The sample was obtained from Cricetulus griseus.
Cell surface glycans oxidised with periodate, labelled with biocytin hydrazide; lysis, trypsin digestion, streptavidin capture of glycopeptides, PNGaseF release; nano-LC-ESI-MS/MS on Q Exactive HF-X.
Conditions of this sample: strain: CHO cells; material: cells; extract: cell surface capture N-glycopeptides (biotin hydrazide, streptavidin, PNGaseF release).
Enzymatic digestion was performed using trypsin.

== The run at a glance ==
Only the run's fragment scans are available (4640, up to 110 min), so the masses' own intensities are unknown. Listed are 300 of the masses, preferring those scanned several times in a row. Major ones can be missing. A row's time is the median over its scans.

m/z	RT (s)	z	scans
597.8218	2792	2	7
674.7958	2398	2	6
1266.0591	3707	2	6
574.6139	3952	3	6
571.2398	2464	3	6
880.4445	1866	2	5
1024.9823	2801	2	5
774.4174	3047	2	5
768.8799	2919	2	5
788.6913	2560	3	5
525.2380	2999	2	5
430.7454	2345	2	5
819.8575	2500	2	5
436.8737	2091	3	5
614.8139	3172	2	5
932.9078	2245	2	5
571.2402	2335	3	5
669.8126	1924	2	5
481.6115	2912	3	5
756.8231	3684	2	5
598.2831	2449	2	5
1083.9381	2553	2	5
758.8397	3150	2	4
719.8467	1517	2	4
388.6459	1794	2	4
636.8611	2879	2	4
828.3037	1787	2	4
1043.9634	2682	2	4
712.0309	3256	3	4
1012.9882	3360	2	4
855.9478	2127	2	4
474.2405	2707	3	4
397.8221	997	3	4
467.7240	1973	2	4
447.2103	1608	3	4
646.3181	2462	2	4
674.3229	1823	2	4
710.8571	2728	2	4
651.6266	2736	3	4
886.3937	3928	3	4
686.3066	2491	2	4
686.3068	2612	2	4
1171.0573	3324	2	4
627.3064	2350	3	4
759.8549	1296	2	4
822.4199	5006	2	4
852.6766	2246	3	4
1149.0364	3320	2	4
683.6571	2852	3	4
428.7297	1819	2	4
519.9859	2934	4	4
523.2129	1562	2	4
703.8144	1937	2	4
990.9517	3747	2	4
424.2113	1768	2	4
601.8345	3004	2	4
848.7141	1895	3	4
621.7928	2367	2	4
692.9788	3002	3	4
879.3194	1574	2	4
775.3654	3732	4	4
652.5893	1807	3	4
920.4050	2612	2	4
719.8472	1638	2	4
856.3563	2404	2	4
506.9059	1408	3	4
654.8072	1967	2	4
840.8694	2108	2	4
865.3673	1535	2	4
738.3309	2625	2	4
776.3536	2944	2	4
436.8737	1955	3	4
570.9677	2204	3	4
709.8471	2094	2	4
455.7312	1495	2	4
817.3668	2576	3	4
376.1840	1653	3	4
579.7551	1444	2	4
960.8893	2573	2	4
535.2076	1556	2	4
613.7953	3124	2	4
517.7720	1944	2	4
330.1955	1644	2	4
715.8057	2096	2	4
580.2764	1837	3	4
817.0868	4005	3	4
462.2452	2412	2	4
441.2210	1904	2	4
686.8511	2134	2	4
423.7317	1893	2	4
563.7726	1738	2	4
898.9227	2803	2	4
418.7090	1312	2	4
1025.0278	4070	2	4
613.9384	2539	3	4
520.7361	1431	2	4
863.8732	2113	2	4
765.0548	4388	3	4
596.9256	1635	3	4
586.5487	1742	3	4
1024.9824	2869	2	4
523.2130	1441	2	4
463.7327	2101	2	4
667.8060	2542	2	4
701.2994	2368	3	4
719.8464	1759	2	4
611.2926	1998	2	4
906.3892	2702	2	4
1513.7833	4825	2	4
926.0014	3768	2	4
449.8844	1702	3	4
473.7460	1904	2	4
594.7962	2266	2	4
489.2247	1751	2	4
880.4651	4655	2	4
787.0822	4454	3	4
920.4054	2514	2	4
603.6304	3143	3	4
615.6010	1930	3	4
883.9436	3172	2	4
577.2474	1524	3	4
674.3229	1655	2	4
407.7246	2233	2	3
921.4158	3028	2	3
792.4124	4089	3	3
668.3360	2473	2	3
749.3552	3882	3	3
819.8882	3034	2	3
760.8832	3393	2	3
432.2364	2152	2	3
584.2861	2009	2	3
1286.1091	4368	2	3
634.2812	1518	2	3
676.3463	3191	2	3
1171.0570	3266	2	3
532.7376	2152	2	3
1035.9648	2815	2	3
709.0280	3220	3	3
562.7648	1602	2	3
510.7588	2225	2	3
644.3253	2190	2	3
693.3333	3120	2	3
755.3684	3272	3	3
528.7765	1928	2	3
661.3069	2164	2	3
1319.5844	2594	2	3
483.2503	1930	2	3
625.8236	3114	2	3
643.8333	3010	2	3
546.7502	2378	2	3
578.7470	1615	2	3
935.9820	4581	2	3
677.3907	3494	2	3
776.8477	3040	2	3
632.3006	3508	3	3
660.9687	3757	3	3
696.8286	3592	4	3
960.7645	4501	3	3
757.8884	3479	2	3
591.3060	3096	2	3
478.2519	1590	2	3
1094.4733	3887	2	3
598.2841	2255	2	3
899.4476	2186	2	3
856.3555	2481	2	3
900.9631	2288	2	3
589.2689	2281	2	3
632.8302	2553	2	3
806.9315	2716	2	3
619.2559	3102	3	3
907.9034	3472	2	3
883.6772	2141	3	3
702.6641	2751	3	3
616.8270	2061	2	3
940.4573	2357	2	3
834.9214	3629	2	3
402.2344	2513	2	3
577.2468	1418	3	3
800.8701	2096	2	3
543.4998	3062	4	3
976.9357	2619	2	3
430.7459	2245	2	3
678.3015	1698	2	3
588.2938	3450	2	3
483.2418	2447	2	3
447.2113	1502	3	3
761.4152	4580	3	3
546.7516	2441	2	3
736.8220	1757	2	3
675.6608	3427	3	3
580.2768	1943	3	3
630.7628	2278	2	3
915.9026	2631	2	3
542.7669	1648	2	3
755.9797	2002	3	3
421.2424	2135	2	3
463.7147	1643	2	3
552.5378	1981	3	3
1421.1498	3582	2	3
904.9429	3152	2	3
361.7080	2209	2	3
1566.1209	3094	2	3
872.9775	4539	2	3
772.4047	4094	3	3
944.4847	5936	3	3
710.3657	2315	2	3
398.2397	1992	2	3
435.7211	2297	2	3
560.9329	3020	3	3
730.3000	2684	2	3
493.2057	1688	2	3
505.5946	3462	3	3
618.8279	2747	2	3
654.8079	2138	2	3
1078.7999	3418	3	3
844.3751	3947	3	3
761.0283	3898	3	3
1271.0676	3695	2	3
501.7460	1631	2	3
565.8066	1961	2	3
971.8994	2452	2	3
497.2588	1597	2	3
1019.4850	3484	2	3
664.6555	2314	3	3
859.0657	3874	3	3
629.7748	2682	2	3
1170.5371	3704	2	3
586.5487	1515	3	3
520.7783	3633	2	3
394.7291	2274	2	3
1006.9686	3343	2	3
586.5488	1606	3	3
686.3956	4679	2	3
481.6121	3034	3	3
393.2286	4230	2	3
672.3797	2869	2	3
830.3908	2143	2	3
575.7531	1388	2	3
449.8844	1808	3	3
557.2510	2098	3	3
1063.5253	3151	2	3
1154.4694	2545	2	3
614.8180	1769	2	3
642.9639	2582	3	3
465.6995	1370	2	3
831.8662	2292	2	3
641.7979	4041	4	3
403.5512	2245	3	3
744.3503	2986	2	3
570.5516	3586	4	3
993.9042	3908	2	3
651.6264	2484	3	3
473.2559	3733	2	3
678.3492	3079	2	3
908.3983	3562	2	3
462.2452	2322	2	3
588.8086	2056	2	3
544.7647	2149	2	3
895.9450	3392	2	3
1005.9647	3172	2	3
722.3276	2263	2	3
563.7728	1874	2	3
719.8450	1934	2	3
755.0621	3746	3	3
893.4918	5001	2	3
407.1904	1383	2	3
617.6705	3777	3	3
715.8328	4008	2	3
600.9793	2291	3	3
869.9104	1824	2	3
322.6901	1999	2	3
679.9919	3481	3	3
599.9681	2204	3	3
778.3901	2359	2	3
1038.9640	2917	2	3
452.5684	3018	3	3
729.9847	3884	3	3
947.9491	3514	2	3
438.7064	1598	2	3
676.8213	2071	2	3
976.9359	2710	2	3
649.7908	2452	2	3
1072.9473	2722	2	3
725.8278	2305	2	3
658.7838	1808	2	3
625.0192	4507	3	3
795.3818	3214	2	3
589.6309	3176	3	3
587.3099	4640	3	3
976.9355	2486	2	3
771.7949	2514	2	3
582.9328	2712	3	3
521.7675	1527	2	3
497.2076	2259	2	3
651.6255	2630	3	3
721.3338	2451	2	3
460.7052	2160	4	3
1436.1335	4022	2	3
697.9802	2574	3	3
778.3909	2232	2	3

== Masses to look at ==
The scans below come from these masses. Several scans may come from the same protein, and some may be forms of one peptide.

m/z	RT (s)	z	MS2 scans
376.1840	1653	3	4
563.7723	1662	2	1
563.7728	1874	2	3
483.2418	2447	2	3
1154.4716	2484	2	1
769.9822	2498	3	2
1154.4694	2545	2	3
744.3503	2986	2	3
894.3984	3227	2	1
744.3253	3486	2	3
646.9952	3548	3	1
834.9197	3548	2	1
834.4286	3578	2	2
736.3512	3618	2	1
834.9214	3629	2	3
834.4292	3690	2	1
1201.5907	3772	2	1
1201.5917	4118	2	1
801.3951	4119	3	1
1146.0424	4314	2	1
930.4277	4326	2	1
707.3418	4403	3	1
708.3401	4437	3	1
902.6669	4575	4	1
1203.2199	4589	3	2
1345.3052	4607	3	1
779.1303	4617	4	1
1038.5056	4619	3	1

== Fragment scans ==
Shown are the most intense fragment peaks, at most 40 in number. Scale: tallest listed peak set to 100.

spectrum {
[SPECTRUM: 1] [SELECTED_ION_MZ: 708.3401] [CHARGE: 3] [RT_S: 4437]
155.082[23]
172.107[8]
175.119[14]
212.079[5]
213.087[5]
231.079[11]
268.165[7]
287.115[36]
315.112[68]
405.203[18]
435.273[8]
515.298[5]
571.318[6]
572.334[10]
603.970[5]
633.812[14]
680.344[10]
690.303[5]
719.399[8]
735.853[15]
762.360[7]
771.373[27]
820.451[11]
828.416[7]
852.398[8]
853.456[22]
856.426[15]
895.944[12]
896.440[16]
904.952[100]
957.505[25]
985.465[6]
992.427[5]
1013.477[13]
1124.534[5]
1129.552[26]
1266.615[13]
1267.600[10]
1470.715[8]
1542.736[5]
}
Top hit: PGC[+58.0055]PGIAGFHGNHTFHFLR
Est. probability: 90%
Source protein: Urokinase plasminogen activator surface receptor (Plaur, A0A9J7GI35)
What each peak is:
155.082 b2
175.119 y1
268.165 internal PGI
435.273 y3
572.334 y4
719.399 y5
762.360 y13-NH3^2
820.451 y6
895.944 y16-NH3^2
896.440 y16-NH3^2 13C
957.505 y7
1013.477 y18^2

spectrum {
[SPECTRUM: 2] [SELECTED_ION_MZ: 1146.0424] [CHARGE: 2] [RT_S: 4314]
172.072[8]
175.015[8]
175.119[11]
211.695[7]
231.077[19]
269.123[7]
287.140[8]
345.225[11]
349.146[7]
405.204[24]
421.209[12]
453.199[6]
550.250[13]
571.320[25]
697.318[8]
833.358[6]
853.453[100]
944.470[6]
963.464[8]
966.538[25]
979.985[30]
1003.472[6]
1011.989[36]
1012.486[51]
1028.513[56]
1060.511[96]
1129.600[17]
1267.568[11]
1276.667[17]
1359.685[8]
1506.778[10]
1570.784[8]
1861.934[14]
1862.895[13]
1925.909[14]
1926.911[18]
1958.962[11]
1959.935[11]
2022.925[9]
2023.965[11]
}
Top hit: GNPPPEEFM(ox)FYLPGQPEGIR
Est. probability: 99%
Source protein: CD166 antigen (Alcam, G3HRF8)
What each peak is:
172.072 b2
175.119 y1
269.123 b3
345.225 y3
421.209 internal PPPE
453.199 internal PPEE
550.250 internal PPPEE
571.320 y5
697.318 internal PPPEEF
853.453 y8
963.464 y16^2
966.538 y9
979.985 y17-CH4SO^2
1003.472 y17-NH3^2
1011.989 y17^2
1012.486 y17^2 13C
1028.513 y18-CH4SO^2
1060.511 y18^2
1129.600 y10
1276.667 y11
1506.778 y13-CH4SO
1570.784 y13
1925.909 y16
1926.911 y16 13C
1958.962 y17-CH4SO

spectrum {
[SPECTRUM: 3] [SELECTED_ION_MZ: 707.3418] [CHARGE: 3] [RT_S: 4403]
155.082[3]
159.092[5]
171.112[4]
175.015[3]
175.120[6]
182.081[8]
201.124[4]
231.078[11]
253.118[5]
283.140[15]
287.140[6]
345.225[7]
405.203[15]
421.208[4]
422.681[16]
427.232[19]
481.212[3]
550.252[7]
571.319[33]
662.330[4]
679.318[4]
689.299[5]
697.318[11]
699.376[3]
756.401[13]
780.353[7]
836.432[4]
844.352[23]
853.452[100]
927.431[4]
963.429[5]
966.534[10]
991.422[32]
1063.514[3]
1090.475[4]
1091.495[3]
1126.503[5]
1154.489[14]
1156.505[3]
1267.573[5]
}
Against scan 2, the neutral mass is about 171.07 Da lighter. Shared peaks include that scan's y1, y3, y5, y8 and y9.
Top hit: PPPEEFM(ox)FYLPGQPEGIR
Est. probability: 99%
Source protein: CD166 antigen (Alcam, G3HRF8)
What each peak is:
155.082 internal PG
171.112 internal GI
175.120 y1
283.140 internal PGQ
345.225 y3
421.208 b4
427.232 y8^2
550.252 b5
571.319 y5
679.318 b6-H2O
697.318 b6
699.376 y6
756.401 y7
780.353 b7-CH4SO
836.432 y8-NH3
844.352 b7
853.452 y8
927.431 b8-CH4SO
963.429 a8
966.534 y9
991.422 b8
1154.489 b9
1267.573 b10

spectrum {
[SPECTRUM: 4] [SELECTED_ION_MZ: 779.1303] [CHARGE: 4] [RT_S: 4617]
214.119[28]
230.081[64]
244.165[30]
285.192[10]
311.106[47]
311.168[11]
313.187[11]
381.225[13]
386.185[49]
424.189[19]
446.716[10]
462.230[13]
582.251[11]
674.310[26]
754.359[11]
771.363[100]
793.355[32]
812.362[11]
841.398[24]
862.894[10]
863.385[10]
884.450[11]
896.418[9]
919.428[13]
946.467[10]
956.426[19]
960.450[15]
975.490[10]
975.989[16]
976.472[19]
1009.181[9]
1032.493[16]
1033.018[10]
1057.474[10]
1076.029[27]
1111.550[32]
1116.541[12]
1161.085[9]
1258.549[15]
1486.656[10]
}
Top hit: YM[+15.9949]LASPNVASILLTHN[+0.9840]LSNTNSC[+58.0055]NVHPK
Est. probability: 85%
Source protein: Sodium/myo-inositol cotransporter (Slc5a3, G3GT66)
What each peak is:
214.119 internal NV
244.165 y2
311.106 b2
381.225 y3
424.189 b3
793.355 b7
812.362 y14^2
862.894 y15^2
919.428 y16^2
956.426 y8
1057.474 y9
1076.029 y19^2
1111.550 y20^2
1161.085 y21^2
1258.549 y11
1486.656 y13

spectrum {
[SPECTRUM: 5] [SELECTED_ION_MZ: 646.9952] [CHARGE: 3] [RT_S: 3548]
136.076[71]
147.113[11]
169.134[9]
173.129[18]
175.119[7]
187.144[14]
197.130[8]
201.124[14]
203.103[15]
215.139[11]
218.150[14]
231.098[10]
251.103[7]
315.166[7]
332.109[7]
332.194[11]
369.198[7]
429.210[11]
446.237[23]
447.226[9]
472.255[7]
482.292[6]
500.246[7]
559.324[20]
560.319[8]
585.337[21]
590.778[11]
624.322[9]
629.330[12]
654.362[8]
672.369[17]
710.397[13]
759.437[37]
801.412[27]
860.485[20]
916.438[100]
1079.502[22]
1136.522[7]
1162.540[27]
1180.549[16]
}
Top hit: DRLSLSEN(deam)YTLSINNAK
Est. probability: 99%
Source protein: CD166 antigen (Alcam, G3HRF8)
What each peak is:
136.076 imm(Y)
147.113 y1
187.144 internal TL-CO
197.130 internal TL-H2O
201.124 y2-NH3
215.139 internal TL
218.150 y2
315.166 y3-NH3
332.109 internal SEN(deam)
332.194 y3
429.210 y4-NH3
446.237 y4
472.255 b4
559.324 y5
585.337 b5
590.778 b10^2
629.330 y6-NH3
654.362 b6-H2O
672.369 b6
759.437 y7
801.412 b7
860.485 y8
916.438 b8
1079.502 b9
1162.540 b10-H2O
1180.549 b10

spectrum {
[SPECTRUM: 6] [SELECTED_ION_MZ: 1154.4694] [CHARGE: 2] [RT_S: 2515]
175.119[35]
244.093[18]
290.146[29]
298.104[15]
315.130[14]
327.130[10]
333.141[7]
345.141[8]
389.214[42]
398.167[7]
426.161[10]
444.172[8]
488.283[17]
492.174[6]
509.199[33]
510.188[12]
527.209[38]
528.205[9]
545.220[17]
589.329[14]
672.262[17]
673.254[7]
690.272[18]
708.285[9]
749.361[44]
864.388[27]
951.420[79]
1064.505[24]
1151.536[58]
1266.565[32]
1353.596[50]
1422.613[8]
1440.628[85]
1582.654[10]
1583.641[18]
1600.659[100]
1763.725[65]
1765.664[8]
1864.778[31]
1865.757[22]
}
Top hit: EANQTYC[+58.0055]SSDSLSNC[+58.0055]TVVN[+0.9840]R
Est. probability: 90%
Source protein: CD164 antigen (Cd164, A0A3L7I4Q0)
What each peak is:
175.119 y1
290.146 y2
298.104 b3-NH3
315.130 b3
389.214 y3
426.161 b4-NH3
488.283 y4
527.209 b5-NH3
589.329 y5
690.272 b6-NH3
864.388 y7
951.420 y8
1064.505 y9
1151.536 y10
1266.565 y11
1353.596 y12
1422.613 y13-H2O
1440.628 y13
1583.641 y14-H2O
1865.757 y16

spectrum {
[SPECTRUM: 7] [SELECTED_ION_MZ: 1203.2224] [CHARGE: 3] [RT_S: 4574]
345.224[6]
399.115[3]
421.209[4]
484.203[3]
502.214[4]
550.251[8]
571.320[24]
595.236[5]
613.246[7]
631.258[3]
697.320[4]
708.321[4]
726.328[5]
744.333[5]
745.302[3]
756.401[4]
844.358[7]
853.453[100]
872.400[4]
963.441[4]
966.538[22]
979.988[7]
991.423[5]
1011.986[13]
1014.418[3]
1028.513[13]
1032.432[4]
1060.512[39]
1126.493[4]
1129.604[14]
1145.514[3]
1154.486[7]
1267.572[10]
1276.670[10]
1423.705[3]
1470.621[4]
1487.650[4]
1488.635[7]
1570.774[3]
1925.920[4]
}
Compared with scan 2, the neutral mass is about 1316.58 Da heavier. Shared peaks include that scan's y8, y9, y10, y11, y13, y16, y17^2 and y18^2. Shifted by that mass: scan 2's b2 to 1488.635 (b14 here).
Top hit: EGDN[+0.9840]ITLQC[+58.0055]LGNGNPPPEEFM[+15.9949]FYLPGQPEGIR
Est. probability: 70%
Competing matches: EGDNITLQC[+58.0055]LGNGNPPPEEFM[+15.9949]FYLPGQPEGIR at M+1 (prob. 15%)
Source protein: CD166 antigen (Alcam, G3HRF8)
What each peak is under the best match:
345.224 y3
399.115 b4-H2O
421.209 internal PPPE
550.251 internal PPPEE
571.320 y5
613.246 b6-H2O
631.258 b6
697.320 internal PPPEEF
726.328 b7-H2O
756.401 y7
853.453 y8
872.400 b8
966.538 y9
979.988 y17-CH4SO^2
1011.986 y17^2
1028.513 y18-CH4SO^2
1060.512 y18^2
1129.604 y10
1276.670 y11
1423.705 y12
1470.621 b14-H2O
1488.635 b14
1570.774 y13
1925.920 y16

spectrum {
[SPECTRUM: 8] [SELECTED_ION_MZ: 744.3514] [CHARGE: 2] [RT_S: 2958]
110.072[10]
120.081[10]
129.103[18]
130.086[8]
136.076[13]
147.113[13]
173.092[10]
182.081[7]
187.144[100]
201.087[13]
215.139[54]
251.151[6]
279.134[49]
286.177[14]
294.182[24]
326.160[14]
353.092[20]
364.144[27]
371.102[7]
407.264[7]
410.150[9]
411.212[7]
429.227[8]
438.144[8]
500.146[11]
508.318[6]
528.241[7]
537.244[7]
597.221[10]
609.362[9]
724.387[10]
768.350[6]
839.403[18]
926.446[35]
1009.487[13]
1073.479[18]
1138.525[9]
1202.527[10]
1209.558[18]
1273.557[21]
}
Top hit: TLAEM(ox)SDN(deam)TTIFK
Est. probability: 99%
Source protein: IKBKB interacting protein (Ikbip, G3I2N0)
What each peak is:
120.081 imm(F)
129.103 y1-H2O
130.086 y1-NH3
147.113 y1
173.092 internal AE-CO
187.144 a2
201.087 internal AE
215.139 b2
286.177 b3
294.182 y2
407.264 y3
508.318 y4
528.241 y9-H2O^2
537.244 y9^2
609.362 y5
724.387 y6
839.403 y7
926.446 y8
1009.487 y9-CH4SO
1073.479 y9
1138.525 y10-CH4SO
1202.527 y10
1209.558 y11-CH4SO
1273.557 y11

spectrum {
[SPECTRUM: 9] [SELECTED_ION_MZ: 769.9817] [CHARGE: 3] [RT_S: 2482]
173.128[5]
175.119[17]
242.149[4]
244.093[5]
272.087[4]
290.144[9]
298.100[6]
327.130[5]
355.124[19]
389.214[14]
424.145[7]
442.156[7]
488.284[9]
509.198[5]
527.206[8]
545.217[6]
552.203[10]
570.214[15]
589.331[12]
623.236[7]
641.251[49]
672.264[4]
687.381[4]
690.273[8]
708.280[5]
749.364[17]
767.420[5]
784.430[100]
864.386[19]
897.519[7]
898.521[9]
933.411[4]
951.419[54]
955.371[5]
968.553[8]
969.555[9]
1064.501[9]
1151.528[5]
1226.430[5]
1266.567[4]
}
Same neutral mass as scan 6, in a different charge state. Shared peaks include that scan's y3, y4, y5, y7, y8, y9, y10 and y11.
Top hit: EANQTYC[+58.0055]SSDSLSNC[+58.0055]TVVN[+0.9840]R
Est. probability: 90%
Source protein: CD164 antigen (Cd164, A0A3L7I4Q0)
What each peak is:
175.119 y1
290.144 y2
298.100 b3-NH3
389.214 y3
488.284 y4
527.206 b5-NH3
589.331 y5
690.273 b6-NH3
864.386 y7
933.411 y8-H2O
951.419 y8
1064.501 y9
1151.528 y10
1226.430 b11-H2O
1266.567 y11

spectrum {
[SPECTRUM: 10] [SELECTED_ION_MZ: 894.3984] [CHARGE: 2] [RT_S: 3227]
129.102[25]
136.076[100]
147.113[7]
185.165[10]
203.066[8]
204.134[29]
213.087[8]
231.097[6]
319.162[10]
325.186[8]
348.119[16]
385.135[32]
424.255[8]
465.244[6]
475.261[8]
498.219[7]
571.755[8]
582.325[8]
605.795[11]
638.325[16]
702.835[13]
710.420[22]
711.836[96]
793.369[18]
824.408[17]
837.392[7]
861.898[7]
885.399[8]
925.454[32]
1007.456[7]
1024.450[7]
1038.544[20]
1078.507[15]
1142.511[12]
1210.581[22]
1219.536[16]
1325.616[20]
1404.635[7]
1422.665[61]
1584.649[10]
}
Top hit: DSYPDGN(deam)ITWYRN(deam)GK
Est. probability: 98%
Source protein: CD166 antigen (Alcam, G3HRF8)
What each peak is:
129.102 y1-H2O
136.076 imm(Y)
147.113 y1
203.066 b2
204.134 y2
213.087 internal PD
319.162 y3
348.119 b3-H2O
385.135 internal PDGN(deam)
475.261 y4
498.219 internal PDGN(deam)I
605.795 y10^2
638.325 y5
702.835 y12-H2O^2
711.836 y12^2
793.369 y13^2
824.408 y6
885.399 precursor-H2O^2
925.454 y7
1038.544 y8
1210.581 y10
1325.616 y11
1422.665 y12
1584.649 b13

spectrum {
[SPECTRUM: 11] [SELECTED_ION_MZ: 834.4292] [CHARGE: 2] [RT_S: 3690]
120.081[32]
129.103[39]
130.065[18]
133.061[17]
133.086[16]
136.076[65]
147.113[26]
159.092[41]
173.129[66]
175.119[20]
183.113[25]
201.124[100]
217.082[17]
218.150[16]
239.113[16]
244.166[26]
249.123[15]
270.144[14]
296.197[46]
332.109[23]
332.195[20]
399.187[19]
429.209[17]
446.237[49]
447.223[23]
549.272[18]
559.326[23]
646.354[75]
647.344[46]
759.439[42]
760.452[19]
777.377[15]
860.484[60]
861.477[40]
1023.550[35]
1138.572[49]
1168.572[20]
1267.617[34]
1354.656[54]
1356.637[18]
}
Relative to scan 5, the neutral mass is about 271.12 Da lighter. Shared peaks include that scan's y1, y2, y3, y4, y5, y7 and y8.
Top hit: LSLSEN(deam)YTLSINNAK
Est. probability: 99%
Source protein: CD166 antigen (Alcam, G3HRF8)
What each peak is:
129.103 y1-H2O
136.076 imm(Y)
147.113 y1
173.129 a2
183.113 b2-H2O
201.124 b2
217.082 internal SE
218.150 y2
296.197 b3-H2O
332.109 internal SEN(deam)
332.195 y3
429.209 y4-NH3
446.237 y4
559.326 y5
646.354 y6
759.439 y7
860.484 y8
1023.550 y9
1138.572 y10
1267.617 y11
1354.656 y12

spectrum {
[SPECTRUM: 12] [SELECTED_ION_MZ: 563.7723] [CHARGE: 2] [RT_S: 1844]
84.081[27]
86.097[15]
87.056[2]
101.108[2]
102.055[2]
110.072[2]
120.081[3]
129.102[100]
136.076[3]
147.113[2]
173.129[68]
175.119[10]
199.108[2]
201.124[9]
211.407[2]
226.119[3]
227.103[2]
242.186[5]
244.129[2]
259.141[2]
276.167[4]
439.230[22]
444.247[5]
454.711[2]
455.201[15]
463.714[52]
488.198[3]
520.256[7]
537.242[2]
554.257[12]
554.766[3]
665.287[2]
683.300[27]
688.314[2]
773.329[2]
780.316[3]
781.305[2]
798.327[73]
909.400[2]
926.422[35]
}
Top hit: SLKDEN(deam)YTR
Est. probability: 99%
Source protein: Urokinase plasminogen activator surface receptor (Plaur, A0A9J7GI35)
What each peak is:
84.081 imm(K-NH3)
86.097 imm(L/I)
101.108 imm(K)
102.055 imm(E)
136.076 imm(Y)
173.129 a2
175.119 y1
201.124 b2
242.186 internal LK
244.129 internal KD
259.141 y2-NH3
276.167 y2
439.230 y3
444.247 b4
454.711 y7-H2O^2
455.201 y7-NH3^2
463.714 y7^2
488.198 internal KDEN(deam)
520.256 y8^2
554.257 y4
554.766 precursor-H2O^2
665.287 y5-H2O
683.300 y5
688.314 b6
780.316 y6-H2O
781.305 y6-NH3
798.327 y6
909.400 y7-NH3
926.422 y7

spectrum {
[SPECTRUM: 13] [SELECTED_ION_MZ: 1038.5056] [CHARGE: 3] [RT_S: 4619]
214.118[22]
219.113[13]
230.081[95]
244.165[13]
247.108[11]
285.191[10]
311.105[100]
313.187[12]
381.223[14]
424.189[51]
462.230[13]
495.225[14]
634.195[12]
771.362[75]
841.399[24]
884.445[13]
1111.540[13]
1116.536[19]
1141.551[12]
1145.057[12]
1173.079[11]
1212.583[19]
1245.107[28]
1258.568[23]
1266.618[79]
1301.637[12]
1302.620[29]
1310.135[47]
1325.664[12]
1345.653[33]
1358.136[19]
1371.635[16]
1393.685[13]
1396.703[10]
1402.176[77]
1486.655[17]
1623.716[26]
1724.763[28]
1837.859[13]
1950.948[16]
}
Same neutral mass as scan 4, at another charge and at about the same time. Shared peaks include that scan's b2, b3, y2, y3, y11, y13 and y20^2.
Top hit: YM[+15.9949]LASPNVASILLTHN[+0.9840]LSNTNSC[+58.0055]NVHPK
Est. probability: 75%
Competing matches: YM[+15.9949]LASPNVASILLTHNLSNTNSC[+58.0055]N[+0.9840]VHPK (prob. 5%)
Source protein: Sodium/myo-inositol cotransporter (Slc5a3, G3GT66), if the peptide is right
What each peak is under the best match:
214.118 internal NV
244.165 y2
247.108 b2-CH4SO
311.105 b2
381.223 y3
424.189 b3
495.225 b4
1111.540 y20^2
1258.568 y11
1266.618 y23^2
1301.637 y24-NH3^2
1310.135 y24^2
1345.653 y25^2
1358.136 b25-H2O^2
1371.635 y12
1393.685 y26-NH3^2
1486.655 y13
1623.716 y14
1724.763 y15
1837.859 y16
1950.948 y17

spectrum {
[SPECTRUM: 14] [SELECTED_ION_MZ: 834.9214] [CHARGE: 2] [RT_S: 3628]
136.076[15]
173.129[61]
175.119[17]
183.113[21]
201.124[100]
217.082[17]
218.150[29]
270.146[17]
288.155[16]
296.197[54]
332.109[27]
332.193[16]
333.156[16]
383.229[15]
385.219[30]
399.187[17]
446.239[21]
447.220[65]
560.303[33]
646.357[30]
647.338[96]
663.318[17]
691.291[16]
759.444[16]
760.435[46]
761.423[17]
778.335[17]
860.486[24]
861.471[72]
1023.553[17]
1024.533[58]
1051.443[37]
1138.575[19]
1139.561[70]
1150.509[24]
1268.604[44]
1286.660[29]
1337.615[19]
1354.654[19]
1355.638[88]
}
Against scan 11, this peptide measures about 0.98 Da heavier. Recurring here: that scan's b2, y2 and y3. Moved by the same mass: that scan's y4 to 447.220, y5 to 560.303, y6 to 647.338, y8 to 861.471, y9 to 1024.533.
Top hit: LSLSEN(deam)YTLSIN(deam)NAK
Est. probability: 90%
Competing matches: LSLSEN(deam)YTLSINN(deam)AK (prob. 5%)
Source protein: CD166 antigen (Alcam, G3HRF8)
What each peak is under the best match:
136.076 imm(Y)
173.129 a2
183.113 b2-H2O
201.124 b2
217.082 internal SE
218.150 y2
270.146 internal SLS-H2O
288.155 internal SLS
296.197 b3-H2O
332.109 internal SEN(deam)
332.193 y3
383.229 b4-H2O
447.220 y4
560.303 y5
647.338 y6
861.471 y8
1024.533 y9
1139.561 y10
1268.604 y11
1337.615 y12-H2O
1355.638 y12

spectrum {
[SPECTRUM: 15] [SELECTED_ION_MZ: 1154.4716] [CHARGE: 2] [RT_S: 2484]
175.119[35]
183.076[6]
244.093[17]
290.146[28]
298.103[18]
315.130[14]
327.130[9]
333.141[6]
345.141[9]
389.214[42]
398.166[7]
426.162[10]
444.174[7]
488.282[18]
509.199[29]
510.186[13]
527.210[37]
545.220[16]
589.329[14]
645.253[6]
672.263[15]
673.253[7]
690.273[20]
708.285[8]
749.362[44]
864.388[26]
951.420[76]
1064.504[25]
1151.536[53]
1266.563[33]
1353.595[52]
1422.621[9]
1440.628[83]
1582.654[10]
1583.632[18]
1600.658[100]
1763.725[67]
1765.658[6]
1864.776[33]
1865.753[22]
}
Same precursor as scan 6. Shared peaks include that scan's y7, y8, y9, y10, y11, y12, y13 and y16.
Top hit: EANQTYC[+58.0055]SSDSLSNC[+58.0055]TVVN[+0.9840]R
Est. probability: 90%
Source protein: CD164 antigen (Cd164, A0A3L7I4Q0)
What each peak is:
175.119 y1
183.076 b2-H2O
290.146 y2
298.103 b3-NH3
315.130 b3
389.214 y3
426.162 b4-NH3
488.282 y4
527.210 b5-NH3
589.329 y5
690.273 b6-NH3
864.388 y7
951.420 y8
1064.504 y9
1151.536 y10
1266.563 y11
1353.595 y12
1422.621 y13-H2O
1440.628 y13
1583.632 y14-H2O
1865.753 y16

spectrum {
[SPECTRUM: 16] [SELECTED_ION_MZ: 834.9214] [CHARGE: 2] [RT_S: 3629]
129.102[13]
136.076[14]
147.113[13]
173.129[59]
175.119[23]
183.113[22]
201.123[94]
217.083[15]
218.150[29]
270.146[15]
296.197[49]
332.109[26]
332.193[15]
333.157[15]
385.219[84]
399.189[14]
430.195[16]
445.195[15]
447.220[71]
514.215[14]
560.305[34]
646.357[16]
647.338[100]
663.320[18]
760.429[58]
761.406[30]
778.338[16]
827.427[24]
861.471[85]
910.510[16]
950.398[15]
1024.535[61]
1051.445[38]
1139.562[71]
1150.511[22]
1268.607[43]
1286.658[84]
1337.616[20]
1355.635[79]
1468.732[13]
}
The same precursor as scan 14 and at about the same time. Recurring here: that scan's y4, y5, y6, y8, y9, y10, y11 and y12.
Top hit: LSLSEN(deam)YTLSIN(deam)NAK
Est. probability: 90%
Competing matches: LSLSEN(deam)YTLSINN(deam)AK (prob. 10%)
Source protein: CD166 antigen (Alcam, G3HRF8)
What each peak is under the best match:
129.102 y1-H2O
136.076 imm(Y)
147.113 y1
173.129 a2
183.113 b2-H2O
201.123 b2
217.083 internal SE
218.150 y2
296.197 b3-H2O
332.109 internal SEN(deam)
332.193 y3
430.195 y4-NH3
445.195 internal LSEN(deam)
447.220 y4
560.305 y5
647.338 y6
760.429 y7
861.471 y8
1024.535 y9
1139.562 y10
1268.607 y11
1337.616 y12-H2O
1355.635 y12
1468.732 y13

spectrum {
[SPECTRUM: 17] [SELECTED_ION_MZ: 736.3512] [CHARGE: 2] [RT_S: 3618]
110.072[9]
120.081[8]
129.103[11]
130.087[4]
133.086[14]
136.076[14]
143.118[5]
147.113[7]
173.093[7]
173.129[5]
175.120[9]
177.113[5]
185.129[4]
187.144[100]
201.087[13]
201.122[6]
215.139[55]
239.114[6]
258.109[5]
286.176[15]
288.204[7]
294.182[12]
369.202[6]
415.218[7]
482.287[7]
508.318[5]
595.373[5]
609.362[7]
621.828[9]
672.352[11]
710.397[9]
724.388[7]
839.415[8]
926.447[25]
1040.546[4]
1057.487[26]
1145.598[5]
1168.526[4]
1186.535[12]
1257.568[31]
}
Against scan 8, the neutral mass is about 16.00 Da lighter. The peaks in common include that scan's b3, y1, y2, y4, y5, y6, y7 and y8. Moved by the same mass: scan 8's y9 to 1057.487, y10 to 1186.535, y11 to 1257.568.
Top hit: TLAEMSDN(deam)TTIFK
Est. probability: 99%
Source protein: IKBKB interacting protein (Ikbip, G3I2N0)
What each peak is:
120.081 imm(F)
129.103 y1-H2O
130.087 y1-NH3
147.113 y1
173.093 internal AE-CO
185.129 internal LA
187.144 a2
201.087 internal AE
215.139 b2
286.176 b3
294.182 y2
415.218 b4
508.318 y4
609.362 y5
724.388 y6
839.415 y7
926.447 y8
1057.487 y9
1168.526 y10-H2O
1186.535 y10
1257.568 y11

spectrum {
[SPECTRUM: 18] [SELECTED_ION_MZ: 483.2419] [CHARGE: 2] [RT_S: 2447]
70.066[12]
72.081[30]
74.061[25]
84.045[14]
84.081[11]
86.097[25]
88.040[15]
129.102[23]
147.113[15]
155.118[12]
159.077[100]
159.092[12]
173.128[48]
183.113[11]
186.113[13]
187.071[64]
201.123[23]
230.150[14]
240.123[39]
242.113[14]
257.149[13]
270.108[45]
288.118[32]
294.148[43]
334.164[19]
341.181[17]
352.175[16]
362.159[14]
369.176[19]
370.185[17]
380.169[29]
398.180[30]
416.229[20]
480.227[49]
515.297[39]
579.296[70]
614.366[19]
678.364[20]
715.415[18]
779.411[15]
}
Top hit: N(deam)ATVVWM(ox)K
Est. probability: 99%
Source protein: CD166 antigen (Alcam, G3HRF8)
What each peak is:
72.081 imm(V)
74.061 imm(T)
84.081 imm(K-NH3)
88.040 a1
129.102 y1-H2O
147.113 y1
159.077 a2
159.092 imm(W)
173.128 internal TV-CO
183.113 internal TV-H2O
187.071 b2
201.123 internal TV
230.150 y2-CH4SO
270.108 b3-H2O
288.118 b3
294.148 y2
369.176 b4-H2O
416.229 y3-CH4SO
480.227 y3
515.297 y4-CH4SO
579.296 y4
614.366 y5-CH4SO
678.364 y5
715.415 y6-CH4SO
779.411 y6

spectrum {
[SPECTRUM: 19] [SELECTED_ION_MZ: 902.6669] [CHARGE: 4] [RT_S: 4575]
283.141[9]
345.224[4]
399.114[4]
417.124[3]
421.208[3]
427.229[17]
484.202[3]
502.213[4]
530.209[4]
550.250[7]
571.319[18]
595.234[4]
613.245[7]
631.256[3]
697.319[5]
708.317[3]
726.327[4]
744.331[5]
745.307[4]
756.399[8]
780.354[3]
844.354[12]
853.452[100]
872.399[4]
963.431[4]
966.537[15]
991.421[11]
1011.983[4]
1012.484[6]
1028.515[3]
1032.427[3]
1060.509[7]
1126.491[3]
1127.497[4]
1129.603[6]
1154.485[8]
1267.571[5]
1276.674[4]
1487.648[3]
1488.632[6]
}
Compared with scan 2, this peptide measures about 1316.57 Da heavier. The peaks in common include scan 2's y3, y5, y8, y9, y10, y11, y17^2 and y18^2. Moved by the same mass: that scan's b2 to 1488.632 (b14 here).
Top hit: EGDN[+0.9840]ITLQC[+58.0055]LGNGNPPPEEFM[+15.9949]FYLPGQPEGIR
Est. probability: 90%
Source protein: CD166 antigen (Alcam, G3HRF8)
What each peak is:
283.141 internal PGQ
345.224 y3
399.114 b4-H2O
417.124 b4
421.208 internal PPPE
427.229 y8^2
502.213 a5
530.209 b5
550.250 internal PPPEE
571.319 y5
613.245 b6-H2O
631.256 b6
697.319 internal PPPEEF
726.327 b7-H2O
756.399 y7
853.452 y8
872.399 b8
966.537 y9
1011.983 y17^2
1012.484 y17^2 13C
1028.515 y18-CH4SO^2
1060.509 y18^2
1129.603 y10
1276.674 y11
1488.632 b14

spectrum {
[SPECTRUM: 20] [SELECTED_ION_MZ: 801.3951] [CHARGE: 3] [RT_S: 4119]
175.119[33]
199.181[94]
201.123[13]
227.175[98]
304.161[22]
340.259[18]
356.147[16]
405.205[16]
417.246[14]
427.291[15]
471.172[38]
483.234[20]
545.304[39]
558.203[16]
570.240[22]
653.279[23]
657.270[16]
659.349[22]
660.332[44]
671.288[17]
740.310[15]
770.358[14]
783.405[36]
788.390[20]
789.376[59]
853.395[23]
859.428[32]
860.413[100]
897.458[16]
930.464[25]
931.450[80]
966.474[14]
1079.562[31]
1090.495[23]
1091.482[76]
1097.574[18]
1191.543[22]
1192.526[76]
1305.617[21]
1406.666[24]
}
Top hit: IIISPEEN[+0.9840]VTLTC[+58.0055]AAENQLER
Est. probability: 80%
Source protein: CD166 antigen (Alcam, G3HRF8), if the peptide is right
What each peak is:
175.119 y1
199.181 a2
201.123 internal IS
227.175 b2
304.161 y2
340.259 b3
356.147 internal PEE
417.246 y3
427.291 b4
471.172 internal PEEN[+0.9840]
545.304 y4
570.240 internal PEEN[+0.9840]V
659.349 y5
671.288 internal PEEN[+0.9840]VT
788.390 y6
859.428 y7
897.458 b8
930.464 y8
1079.562 b10-H2O
1091.482 y9
1097.574 b10
1192.526 y10
1305.617 y11
1406.666 y12

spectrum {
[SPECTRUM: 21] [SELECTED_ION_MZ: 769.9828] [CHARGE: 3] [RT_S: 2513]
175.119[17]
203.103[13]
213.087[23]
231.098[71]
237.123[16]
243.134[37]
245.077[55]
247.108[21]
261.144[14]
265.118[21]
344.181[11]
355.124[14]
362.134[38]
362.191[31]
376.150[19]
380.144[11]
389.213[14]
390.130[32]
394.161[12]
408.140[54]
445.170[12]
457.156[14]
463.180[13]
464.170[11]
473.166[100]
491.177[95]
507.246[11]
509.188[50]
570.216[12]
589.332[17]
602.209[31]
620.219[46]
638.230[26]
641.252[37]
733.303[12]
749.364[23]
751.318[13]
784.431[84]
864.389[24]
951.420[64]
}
Same neutral mass as scan 15, at another charge and at about the same time. The peaks in common include that scan's y1, y3, y5, y7 and y8.
Top hit: EANQTYC[+58.0055]SSDSLSNC[+58.0055]TVVN[+0.9840]R
Est. probability: 85%
Source protein: CD164 antigen (Cd164, A0A3L7I4Q0)
What each peak is:
175.119 y1
389.213 y3
589.332 y5
864.389 y7
951.420 y8

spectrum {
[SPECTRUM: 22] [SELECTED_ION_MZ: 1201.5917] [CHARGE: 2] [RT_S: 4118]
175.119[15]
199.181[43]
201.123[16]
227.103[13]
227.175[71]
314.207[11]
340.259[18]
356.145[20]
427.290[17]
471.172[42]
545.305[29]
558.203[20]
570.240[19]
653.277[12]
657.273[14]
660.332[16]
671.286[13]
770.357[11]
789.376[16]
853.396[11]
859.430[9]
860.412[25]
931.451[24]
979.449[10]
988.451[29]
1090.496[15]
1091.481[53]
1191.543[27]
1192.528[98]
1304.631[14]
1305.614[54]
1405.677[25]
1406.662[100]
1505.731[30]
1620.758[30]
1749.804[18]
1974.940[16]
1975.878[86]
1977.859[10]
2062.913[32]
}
Top hit: IIISPEEN[+0.9840]VTLTC[+58.0055]AAENQLER
Est. probability: 90%
Source protein: CD166 antigen (Alcam, G3HRF8)
What each peak is:
175.119 y1
199.181 a2
201.123 internal IS
227.103 internal PE
227.175 b2
314.207 internal IIS
340.259 b3
356.145 internal PEE
427.290 b4
471.172 internal PEEN[+0.9840]
545.305 y4
570.240 internal PEEN[+0.9840]V
671.286 internal PEEN[+0.9840]VT
859.430 y7
979.449 y17-H2O^2
988.451 y17^2
1091.481 y9
1192.528 y10
1305.614 y11
1406.662 y12
1505.731 y13
1620.758 y14
1749.804 y15
1975.878 y17
2062.913 y18

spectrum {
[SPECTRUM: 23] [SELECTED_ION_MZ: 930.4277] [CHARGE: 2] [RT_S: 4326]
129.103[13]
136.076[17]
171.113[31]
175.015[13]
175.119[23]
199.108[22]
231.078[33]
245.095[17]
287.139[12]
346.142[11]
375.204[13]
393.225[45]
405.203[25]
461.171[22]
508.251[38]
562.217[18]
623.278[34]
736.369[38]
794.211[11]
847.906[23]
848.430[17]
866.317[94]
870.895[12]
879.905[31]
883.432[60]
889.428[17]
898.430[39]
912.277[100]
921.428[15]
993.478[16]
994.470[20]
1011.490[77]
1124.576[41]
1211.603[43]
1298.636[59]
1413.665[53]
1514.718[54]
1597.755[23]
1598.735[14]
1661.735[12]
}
Top hit: TPM(ox)TN(deam)SSIQFLDDAFR
Est. probability: 99%
Source protein: N-acetylglucosamine-6-sulfatase (Gns, A0A8C2QDM5)
What each peak is:
171.113 a2
175.119 y1
199.108 b2
245.095 internal PM(ox)
346.142 b3
393.225 y3
461.171 internal PM(ox)TN(deam)
508.251 y4
562.217 b5
623.278 y5
736.369 y6
847.906 y15-CH4SO^2
870.895 y15-H2O^2
879.905 y15^2
883.432 y7
898.430 precursor-CH4SO^2
921.428 precursor-H2O^2
993.478 y8-H2O
994.470 y8-NH3
1011.490 y8
1124.576 y9
1211.603 y10
1298.636 y11
1413.665 y12
1514.718 y13
1597.755 y14-CH4SO
1661.735 y14

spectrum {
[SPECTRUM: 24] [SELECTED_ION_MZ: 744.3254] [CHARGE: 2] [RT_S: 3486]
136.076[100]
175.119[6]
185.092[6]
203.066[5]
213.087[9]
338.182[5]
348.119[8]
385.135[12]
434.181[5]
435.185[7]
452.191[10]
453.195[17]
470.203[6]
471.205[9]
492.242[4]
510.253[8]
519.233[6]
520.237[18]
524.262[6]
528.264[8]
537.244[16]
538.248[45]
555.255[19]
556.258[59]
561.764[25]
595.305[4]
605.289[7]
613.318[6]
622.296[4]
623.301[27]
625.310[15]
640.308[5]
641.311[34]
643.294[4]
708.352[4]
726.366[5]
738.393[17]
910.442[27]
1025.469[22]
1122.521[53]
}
Compared with scan 10, this peptide measures about 300.15 Da lighter. The peaks in common include that scan's b2. Shifted by that mass: that scan's y4 to 175.119 (y1 here), y5 to 338.182 (y2 here), y6 to 524.262 (y3 here), y7 to 625.310 (y4 here), y8 to 738.393 (y5 here).
Top hit: DSYPDGN(deam)ITWYR
Est. probability: 98%
Source protein: CD166 antigen (Alcam, G3HRF8)
What each peak is:
136.076 imm(Y)
175.119 y1
185.092 internal PD-CO
203.066 b2
213.087 internal PD
338.182 y2
348.119 b3-H2O
385.135 internal PDGN(deam)
524.262 y3
561.764 y9^2
625.310 y4
643.294 y10^2
738.393 y5
910.442 y7
1025.469 y8
1122.521 y9

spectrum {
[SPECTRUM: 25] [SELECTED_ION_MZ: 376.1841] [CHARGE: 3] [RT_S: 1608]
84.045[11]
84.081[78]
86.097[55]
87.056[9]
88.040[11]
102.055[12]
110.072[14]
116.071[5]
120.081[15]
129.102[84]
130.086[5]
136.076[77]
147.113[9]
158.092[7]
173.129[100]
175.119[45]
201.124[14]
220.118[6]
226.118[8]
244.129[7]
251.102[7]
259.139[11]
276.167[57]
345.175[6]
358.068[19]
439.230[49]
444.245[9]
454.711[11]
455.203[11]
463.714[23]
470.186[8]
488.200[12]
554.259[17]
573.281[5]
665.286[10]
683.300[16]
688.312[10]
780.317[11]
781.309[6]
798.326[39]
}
Same neutral mass as scan 12, in a different charge state, but 4 min earlier. The peaks in common include scan 12's b6, y1, y2, y3, y4, y5, y6 and y7^2.
Top hit: SLKDEN(deam)YTR
Est. probability: 99%
Source protein: Urokinase plasminogen activator surface receptor (Plaur, A0A9J7GI35)
What each peak is:
84.045 imm(E-H2O)
84.081 imm(K-NH3)
86.097 imm(L/I)
88.040 imm(D)
102.055 imm(E)
136.076 imm(Y)
158.092 y1-NH3
173.129 a2
175.119 y1
201.124 b2
220.118 y3^2
244.129 internal KD
259.139 y2-NH3
276.167 y2
439.230 y3
444.245 b4
454.711 y7-H2O^2
455.203 y7-NH3^2
463.714 y7^2
488.200 internal KDEN(deam)
554.259 y4
665.286 y5-H2O
683.300 y5
688.312 b6
780.317 y6-H2O
798.326 y6

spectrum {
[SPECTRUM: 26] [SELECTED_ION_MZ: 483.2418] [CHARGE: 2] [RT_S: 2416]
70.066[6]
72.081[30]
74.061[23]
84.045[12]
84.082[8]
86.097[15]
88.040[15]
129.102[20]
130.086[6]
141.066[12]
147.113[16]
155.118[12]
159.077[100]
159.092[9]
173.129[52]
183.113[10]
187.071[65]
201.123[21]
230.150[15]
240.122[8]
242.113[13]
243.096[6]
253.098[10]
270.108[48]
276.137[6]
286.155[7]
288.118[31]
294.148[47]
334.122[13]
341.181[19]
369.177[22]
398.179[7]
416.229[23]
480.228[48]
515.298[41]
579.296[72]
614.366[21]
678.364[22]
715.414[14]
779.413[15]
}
Same precursor as scan 18. Shared peaks include that scan's b2, b3, y1, y2, y3, y4, y5 and y6.
Top hit: N(deam)ATVVWM(ox)K
Est. probability: 99%
Source protein: CD166 antigen (Alcam, G3HRF8)
What each peak is:
72.081 imm(V)
74.061 imm(T)
84.082 imm(K-NH3)
88.040 a1
129.102 y1-H2O
130.086 y1-NH3
147.113 y1
159.077 a2
159.092 imm(W)
173.129 internal TV-CO
183.113 internal TV-H2O
187.071 b2
201.123 internal TV
230.150 y2-CH4SO
270.108 b3-H2O
276.137 y2-H2O
286.155 internal VW
288.118 b3
294.148 y2
334.122 internal WM(ox)
369.177 b4-H2O
416.229 y3-CH4SO
480.228 y3
515.298 y4-CH4SO
579.296 y4
614.366 y5-CH4SO
678.364 y5
715.414 y6-CH4SO
779.413 y6

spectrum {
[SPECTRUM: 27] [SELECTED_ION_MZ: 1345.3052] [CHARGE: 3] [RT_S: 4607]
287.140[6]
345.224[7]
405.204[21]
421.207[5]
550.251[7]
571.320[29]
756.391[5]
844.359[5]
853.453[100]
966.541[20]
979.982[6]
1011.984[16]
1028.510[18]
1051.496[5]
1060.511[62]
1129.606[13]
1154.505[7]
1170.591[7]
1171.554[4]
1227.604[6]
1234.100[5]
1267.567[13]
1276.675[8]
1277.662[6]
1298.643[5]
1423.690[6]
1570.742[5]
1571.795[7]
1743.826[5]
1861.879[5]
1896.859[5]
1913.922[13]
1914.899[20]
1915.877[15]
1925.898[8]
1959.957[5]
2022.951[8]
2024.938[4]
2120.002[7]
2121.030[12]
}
Compared with scan 19, the neutral mass is about 426.26 Da heavier. Shared peaks include scan 19's y5, y7, y8, y9, y10, y11, y17^2 and y18^2. Moved by the same mass: scan 19's b8 to 1298.643 (b12 here), b14 to 1914.899 (b18 here).
Top hit: N[+0.9840]AIKEGDNITLQC[+58.0055]LGNGNPPPEEFM[+15.9949]FYLPGQPEGIR
Est. probability: 55%
Competing matches: NAIKEGDN[+0.9840]ITLQC[+58.0055]LGNGNPPPEEFM[+15.9949]FYLPGQPEGIR (prob. 25%); NAIKEGDNITLQC[+58.0055]LGN[+0.9840]GNPPPEEFM[+15.9949]FYLPGQPEGIR (prob. 5%)
Source protein: CD166 antigen (Alcam, G3HRF8)
What each peak is under the best match:
345.224 y3
421.207 internal PPPE
550.251 internal PPPEE
571.320 y5
756.391 y7
853.453 y8
966.541 y9
979.982 y17-CH4SO^2
1011.984 y17^2
1028.510 y18-CH4SO^2
1051.496 y18-H2O^2
1060.511 y18^2
1129.606 y10
1170.591 b11
1276.675 y11
1298.643 b12
1423.690 y12
1570.742 y13
1743.826 b16
1896.859 b18-H2O
1914.899 b18
1915.877 y34-NH3^2
1925.898 y16
1959.957 y35^2
2022.951 y17
2120.002 y18

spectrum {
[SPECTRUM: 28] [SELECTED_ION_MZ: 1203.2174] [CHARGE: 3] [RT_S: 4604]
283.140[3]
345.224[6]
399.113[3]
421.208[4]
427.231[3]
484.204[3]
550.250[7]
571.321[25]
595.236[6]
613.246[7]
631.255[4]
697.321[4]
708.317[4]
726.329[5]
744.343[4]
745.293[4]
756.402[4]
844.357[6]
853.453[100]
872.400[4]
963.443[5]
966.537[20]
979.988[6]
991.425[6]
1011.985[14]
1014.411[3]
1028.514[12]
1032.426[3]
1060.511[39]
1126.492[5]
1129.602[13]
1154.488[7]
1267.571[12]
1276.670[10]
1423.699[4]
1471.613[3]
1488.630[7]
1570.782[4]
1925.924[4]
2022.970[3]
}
The same neutral mass as scan 19, in a different charge state and at about the same time. The peaks in common include scan 19's y7, y8, y8^2, y9, y10, y11, y17^2 and y18^2.
Top hit: EGDN[+0.9840]ITLQC[+58.0055]LGNGNPPPEEFM[+15.9949]FYLPGQPEGIR
Est. probability: 85%
Source protein: CD166 antigen (Alcam, G3HRF8)
What each peak is:
283.140 internal PGQ
345.224 y3
399.113 b4-H2O
421.208 internal PPPE
427.231 y8^2
550.250 internal PPPEE
571.321 y5
613.246 b6-H2O
631.255 b6
697.321 internal PPPEEF
726.329 b7-H2O
744.343 b7
756.402 y7
853.453 y8
872.400 b8
966.537 y9
979.988 y17-CH4SO^2
1011.985 y17^2
1028.514 y18-CH4SO^2
1060.511 y18^2
1129.602 y10
1276.670 y11
1423.699 y12
1471.613 b14-NH3
1488.630 b14
1570.782 y13
1925.924 y16
2022.970 y17

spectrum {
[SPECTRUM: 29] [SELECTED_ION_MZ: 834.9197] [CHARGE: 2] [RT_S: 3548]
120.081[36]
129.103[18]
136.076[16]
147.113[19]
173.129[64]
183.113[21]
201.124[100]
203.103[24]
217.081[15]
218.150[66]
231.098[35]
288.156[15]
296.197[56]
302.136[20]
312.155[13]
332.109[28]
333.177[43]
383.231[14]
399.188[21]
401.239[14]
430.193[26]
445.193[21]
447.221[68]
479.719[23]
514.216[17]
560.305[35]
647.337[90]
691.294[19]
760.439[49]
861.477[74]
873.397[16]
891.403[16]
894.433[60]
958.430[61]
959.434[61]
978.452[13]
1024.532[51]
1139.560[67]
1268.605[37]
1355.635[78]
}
The same precursor as scan 14. A modification may sit on another residue here, which would move the fragments between the two sites. The peaks in common include scan 14's y4, y5, y6, y8, y9, y10, y11 and y12.
Top hit: LSLSEN(deam)YTLSINN(deam)AK
Est. probability: 98%
Source protein: CD166 antigen (Alcam, G3HRF8)
What each peak is:
129.103 y1-H2O
136.076 imm(Y)
147.113 y1
173.129 a2
183.113 b2-H2O
201.124 b2
217.081 internal SE
218.150 y2
288.156 internal SLS
296.197 b3-H2O
332.109 internal SEN(deam)
333.177 y3
383.231 b4-H2O
401.239 b4
430.193 y4-NH3
445.193 internal LSEN(deam)
447.221 y4
560.305 y5
647.337 y6
861.477 y8
891.403 b8-H2O
1024.532 y9
1139.560 y10
1268.605 y11
1355.635 y12

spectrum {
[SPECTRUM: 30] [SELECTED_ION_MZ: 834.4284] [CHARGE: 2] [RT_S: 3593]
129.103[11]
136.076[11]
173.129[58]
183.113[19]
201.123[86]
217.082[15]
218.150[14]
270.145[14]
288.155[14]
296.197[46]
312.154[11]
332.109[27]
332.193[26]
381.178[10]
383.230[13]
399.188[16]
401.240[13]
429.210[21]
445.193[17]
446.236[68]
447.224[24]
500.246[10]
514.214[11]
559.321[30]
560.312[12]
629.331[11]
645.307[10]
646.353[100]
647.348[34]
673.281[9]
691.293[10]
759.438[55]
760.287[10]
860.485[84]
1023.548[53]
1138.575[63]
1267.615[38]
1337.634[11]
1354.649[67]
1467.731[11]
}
Same precursor as scan 11, but 2 min earlier. The peaks in common include scan 11's y5, y6, y7, y8, y9, y10, y11 and y12.
Top hit: LSLSEN(deam)YTLSINNAK
Est. probability: 99%
Source protein: CD166 antigen (Alcam, G3HRF8)
What each peak is:
129.103 y1-H2O
136.076 imm(Y)
173.129 a2
183.113 b2-H2O
201.123 b2
217.082 internal SE
218.150 y2
270.145 internal SLS-H2O
288.155 internal SLS
296.197 b3-H2O
332.109 internal SEN(deam)
332.193 y3
383.230 b4-H2O
401.240 b4
429.210 y4-NH3
445.193 internal LSEN(deam)
446.236 y4
559.321 y5
629.331 y6-NH3
645.307 b6
646.353 y6
759.438 y7
860.485 y8
1023.548 y9
1138.575 y10
1267.615 y11
1337.634 y12-NH3
1354.649 y12
1467.731 y13

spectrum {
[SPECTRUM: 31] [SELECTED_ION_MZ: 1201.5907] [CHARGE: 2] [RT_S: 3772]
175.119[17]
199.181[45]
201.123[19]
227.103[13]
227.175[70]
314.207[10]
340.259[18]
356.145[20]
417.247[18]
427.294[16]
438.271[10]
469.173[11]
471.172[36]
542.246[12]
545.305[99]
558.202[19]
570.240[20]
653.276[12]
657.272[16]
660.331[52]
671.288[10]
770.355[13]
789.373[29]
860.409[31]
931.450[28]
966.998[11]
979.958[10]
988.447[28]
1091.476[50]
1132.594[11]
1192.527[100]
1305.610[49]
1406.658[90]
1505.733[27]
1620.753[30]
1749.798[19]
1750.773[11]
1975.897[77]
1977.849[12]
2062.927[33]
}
Same precursor as scan 22, but 6 min earlier. The peaks in common include that scan's y11, y12, y13, y14, y15, y17, y17^2 and y18.
Top hit: IIISPEEN[+0.9840]VTLTC[+58.0055]AAENQLER
Est. probability: 90%
Source protein: CD166 antigen (Alcam, G3HRF8)
What each peak is:
175.119 y1
199.181 a2
201.123 internal IS
227.103 internal PE
227.175 b2
314.207 internal IIS
340.259 b3
356.145 internal PEE
417.247 y3
427.294 b4
471.172 internal PEEN[+0.9840]
545.305 y4
570.240 internal PEEN[+0.9840]V
671.288 internal PEEN[+0.9840]VT
988.447 y17^2
1091.476 y9
1192.527 y10
1305.610 y11
1406.658 y12
1505.733 y13
1620.753 y14
1749.798 y15
1975.897 y17
2062.927 y18

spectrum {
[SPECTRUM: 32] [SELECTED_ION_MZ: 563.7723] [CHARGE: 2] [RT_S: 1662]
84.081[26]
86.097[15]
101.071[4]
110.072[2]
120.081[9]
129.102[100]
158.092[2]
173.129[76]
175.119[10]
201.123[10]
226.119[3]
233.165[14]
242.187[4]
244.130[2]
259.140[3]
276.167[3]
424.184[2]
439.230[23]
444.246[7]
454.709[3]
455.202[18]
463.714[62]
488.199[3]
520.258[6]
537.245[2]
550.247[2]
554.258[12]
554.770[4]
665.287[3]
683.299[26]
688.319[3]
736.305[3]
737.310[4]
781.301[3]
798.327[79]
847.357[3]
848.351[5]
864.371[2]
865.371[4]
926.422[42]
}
The same precursor as scan 12, but 3 min earlier. The peaks in common include scan 12's y2, y3, y4, y5, y6, y7, y7^2 and y8^2.
Top hit: SLKDEN(deam)YTR
Est. probability: 99%
Source protein: Urokinase plasminogen activator surface receptor (Plaur, A0A9J7GI35)
What each peak is:
84.081 imm(K-NH3)
86.097 imm(L/I)
158.092 y1-NH3
173.129 a2
175.119 y1
201.123 b2
242.187 internal LK
244.130 internal KD
259.140 y2-NH3
276.167 y2
439.230 y3
444.246 b4
454.709 y7-H2O^2
455.202 y7-NH3^2
463.714 y7^2
488.199 internal KDEN(deam)
520.258 y8^2
554.258 y4
554.770 precursor-H2O^2
665.287 y5-H2O
683.299 y5
688.319 b6
781.301 y6-NH3
798.327 y6
926.422 y7

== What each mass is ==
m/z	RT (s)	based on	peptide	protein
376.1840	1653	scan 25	SLKDEN(deam)YTR	Plaur
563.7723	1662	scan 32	SLKDEN(deam)YTR	Plaur
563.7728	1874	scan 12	SLKDEN(deam)YTR	Plaur
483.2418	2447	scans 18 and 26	N(deam)ATVVWM(ox)K	Alcam
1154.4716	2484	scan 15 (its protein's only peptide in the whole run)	EANQTYC[+58.0055]SSDSLSNC[+58.0055]TVVN[+0.9840]R	Cd164 (rests on one peptide)
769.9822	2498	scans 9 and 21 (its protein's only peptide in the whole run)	EANQTYC[+58.0055]SSDSLSNC[+58.0055]TVVN[+0.9840]R	Cd164 (rests on one peptide)
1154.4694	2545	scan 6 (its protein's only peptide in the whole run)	EANQTYC[+58.0055]SSDSLSNC[+58.0055]TVVN[+0.9840]R	Cd164 (rests on one peptide)
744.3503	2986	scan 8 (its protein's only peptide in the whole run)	TLAEM(ox)SDN(deam)TTIFK	Ikbip (rests on one peptide)
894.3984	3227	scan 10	DSYPDGN(deam)ITWYRN(deam)GK	Alcam
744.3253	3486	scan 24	DSYPDGN(deam)ITWYR	Alcam
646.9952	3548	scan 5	DRLSLSEN(deam)YTLSINNAK	Alcam
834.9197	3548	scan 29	LSLSEN(deam)YTLSINN(deam)AK	Alcam
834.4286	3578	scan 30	LSLSEN(deam)YTLSINNAK	Alcam
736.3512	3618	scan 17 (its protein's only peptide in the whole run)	TLAEMSDN(deam)TTIFK	Ikbip (rests on one peptide)
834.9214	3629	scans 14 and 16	LSLSEN(deam)YTLSIN(deam)NAK (site uncertain)	Alcam
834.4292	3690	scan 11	LSLSEN(deam)YTLSINNAK	Alcam
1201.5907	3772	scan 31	IIISPEEN[+0.9840]VTLTC[+58.0055]AAENQLER	Alcam
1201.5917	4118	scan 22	IIISPEEN[+0.9840]VTLTC[+58.0055]AAENQLER	Alcam
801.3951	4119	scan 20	IIISPEEN[+0.9840]VTLTC[+58.0055]AAENQLER (uncertain)	Alcam, if the peptide is right
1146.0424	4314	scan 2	GNPPPEEFM(ox)FYLPGQPEGIR	Alcam
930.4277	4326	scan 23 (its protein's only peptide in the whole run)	TPM(ox)TN(deam)SSIQFLDDAFR	Gns (rests on one peptide)
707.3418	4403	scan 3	PPPEEFM(ox)FYLPGQPEGIR	Alcam
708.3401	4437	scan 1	PGC[+58.0055]PGIAGFHGNHTFHFLR	Plaur
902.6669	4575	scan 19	EGDN[+0.9840]ITLQC[+58.0055]LGNGNPPPEEFM[+15.9949]FYLPGQPEGIR	Alcam
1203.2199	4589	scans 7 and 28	EGDN[+0.9840]ITLQC[+58.0055]LGNGNPPPEEFM[+15.9949]FYLPGQPEGIR	Alcam
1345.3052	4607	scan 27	N[+0.9840]AIKEGDNITLQC[+58.0055]LGNGNPPPEEFM[+15.9949]FYLPGQPEGIR (site uncertain)	Alcam
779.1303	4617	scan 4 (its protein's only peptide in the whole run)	YM[+15.9949]LASPNVASILLTHN[+0.9840]LSNTNSC[+58.0055]NVHPK	Slc5a3 (rests on one peptide)
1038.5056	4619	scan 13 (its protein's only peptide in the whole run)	YM[+15.9949]LASPNVASILLTHN[+0.9840]LSNTNSC[+58.0055]NVHPK (uncertain)	Slc5a3, if the peptide is right (rests on one peptide)

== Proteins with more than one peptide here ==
- Scans 1, 12, 25 and 32: 2 peptides of Urokinase plasminogen activator surface receptor (Plaur, A0A9J7GI35). These scans cover residues 159-167 and 173-191 of its 327 residues.
- Scans 2, 3, 5, 7, 10, 11, 14, 16, 18, 19, 22, 24, 26, 27, 28, 29, 30 and 31: 10 peptides of CD166 antigen (Alcam, G3HRF8). These scans cover residues 88-104, 161-175, 258-293, 361-368 and 473-493 of its 583 residues. Scan 20 may belong here too.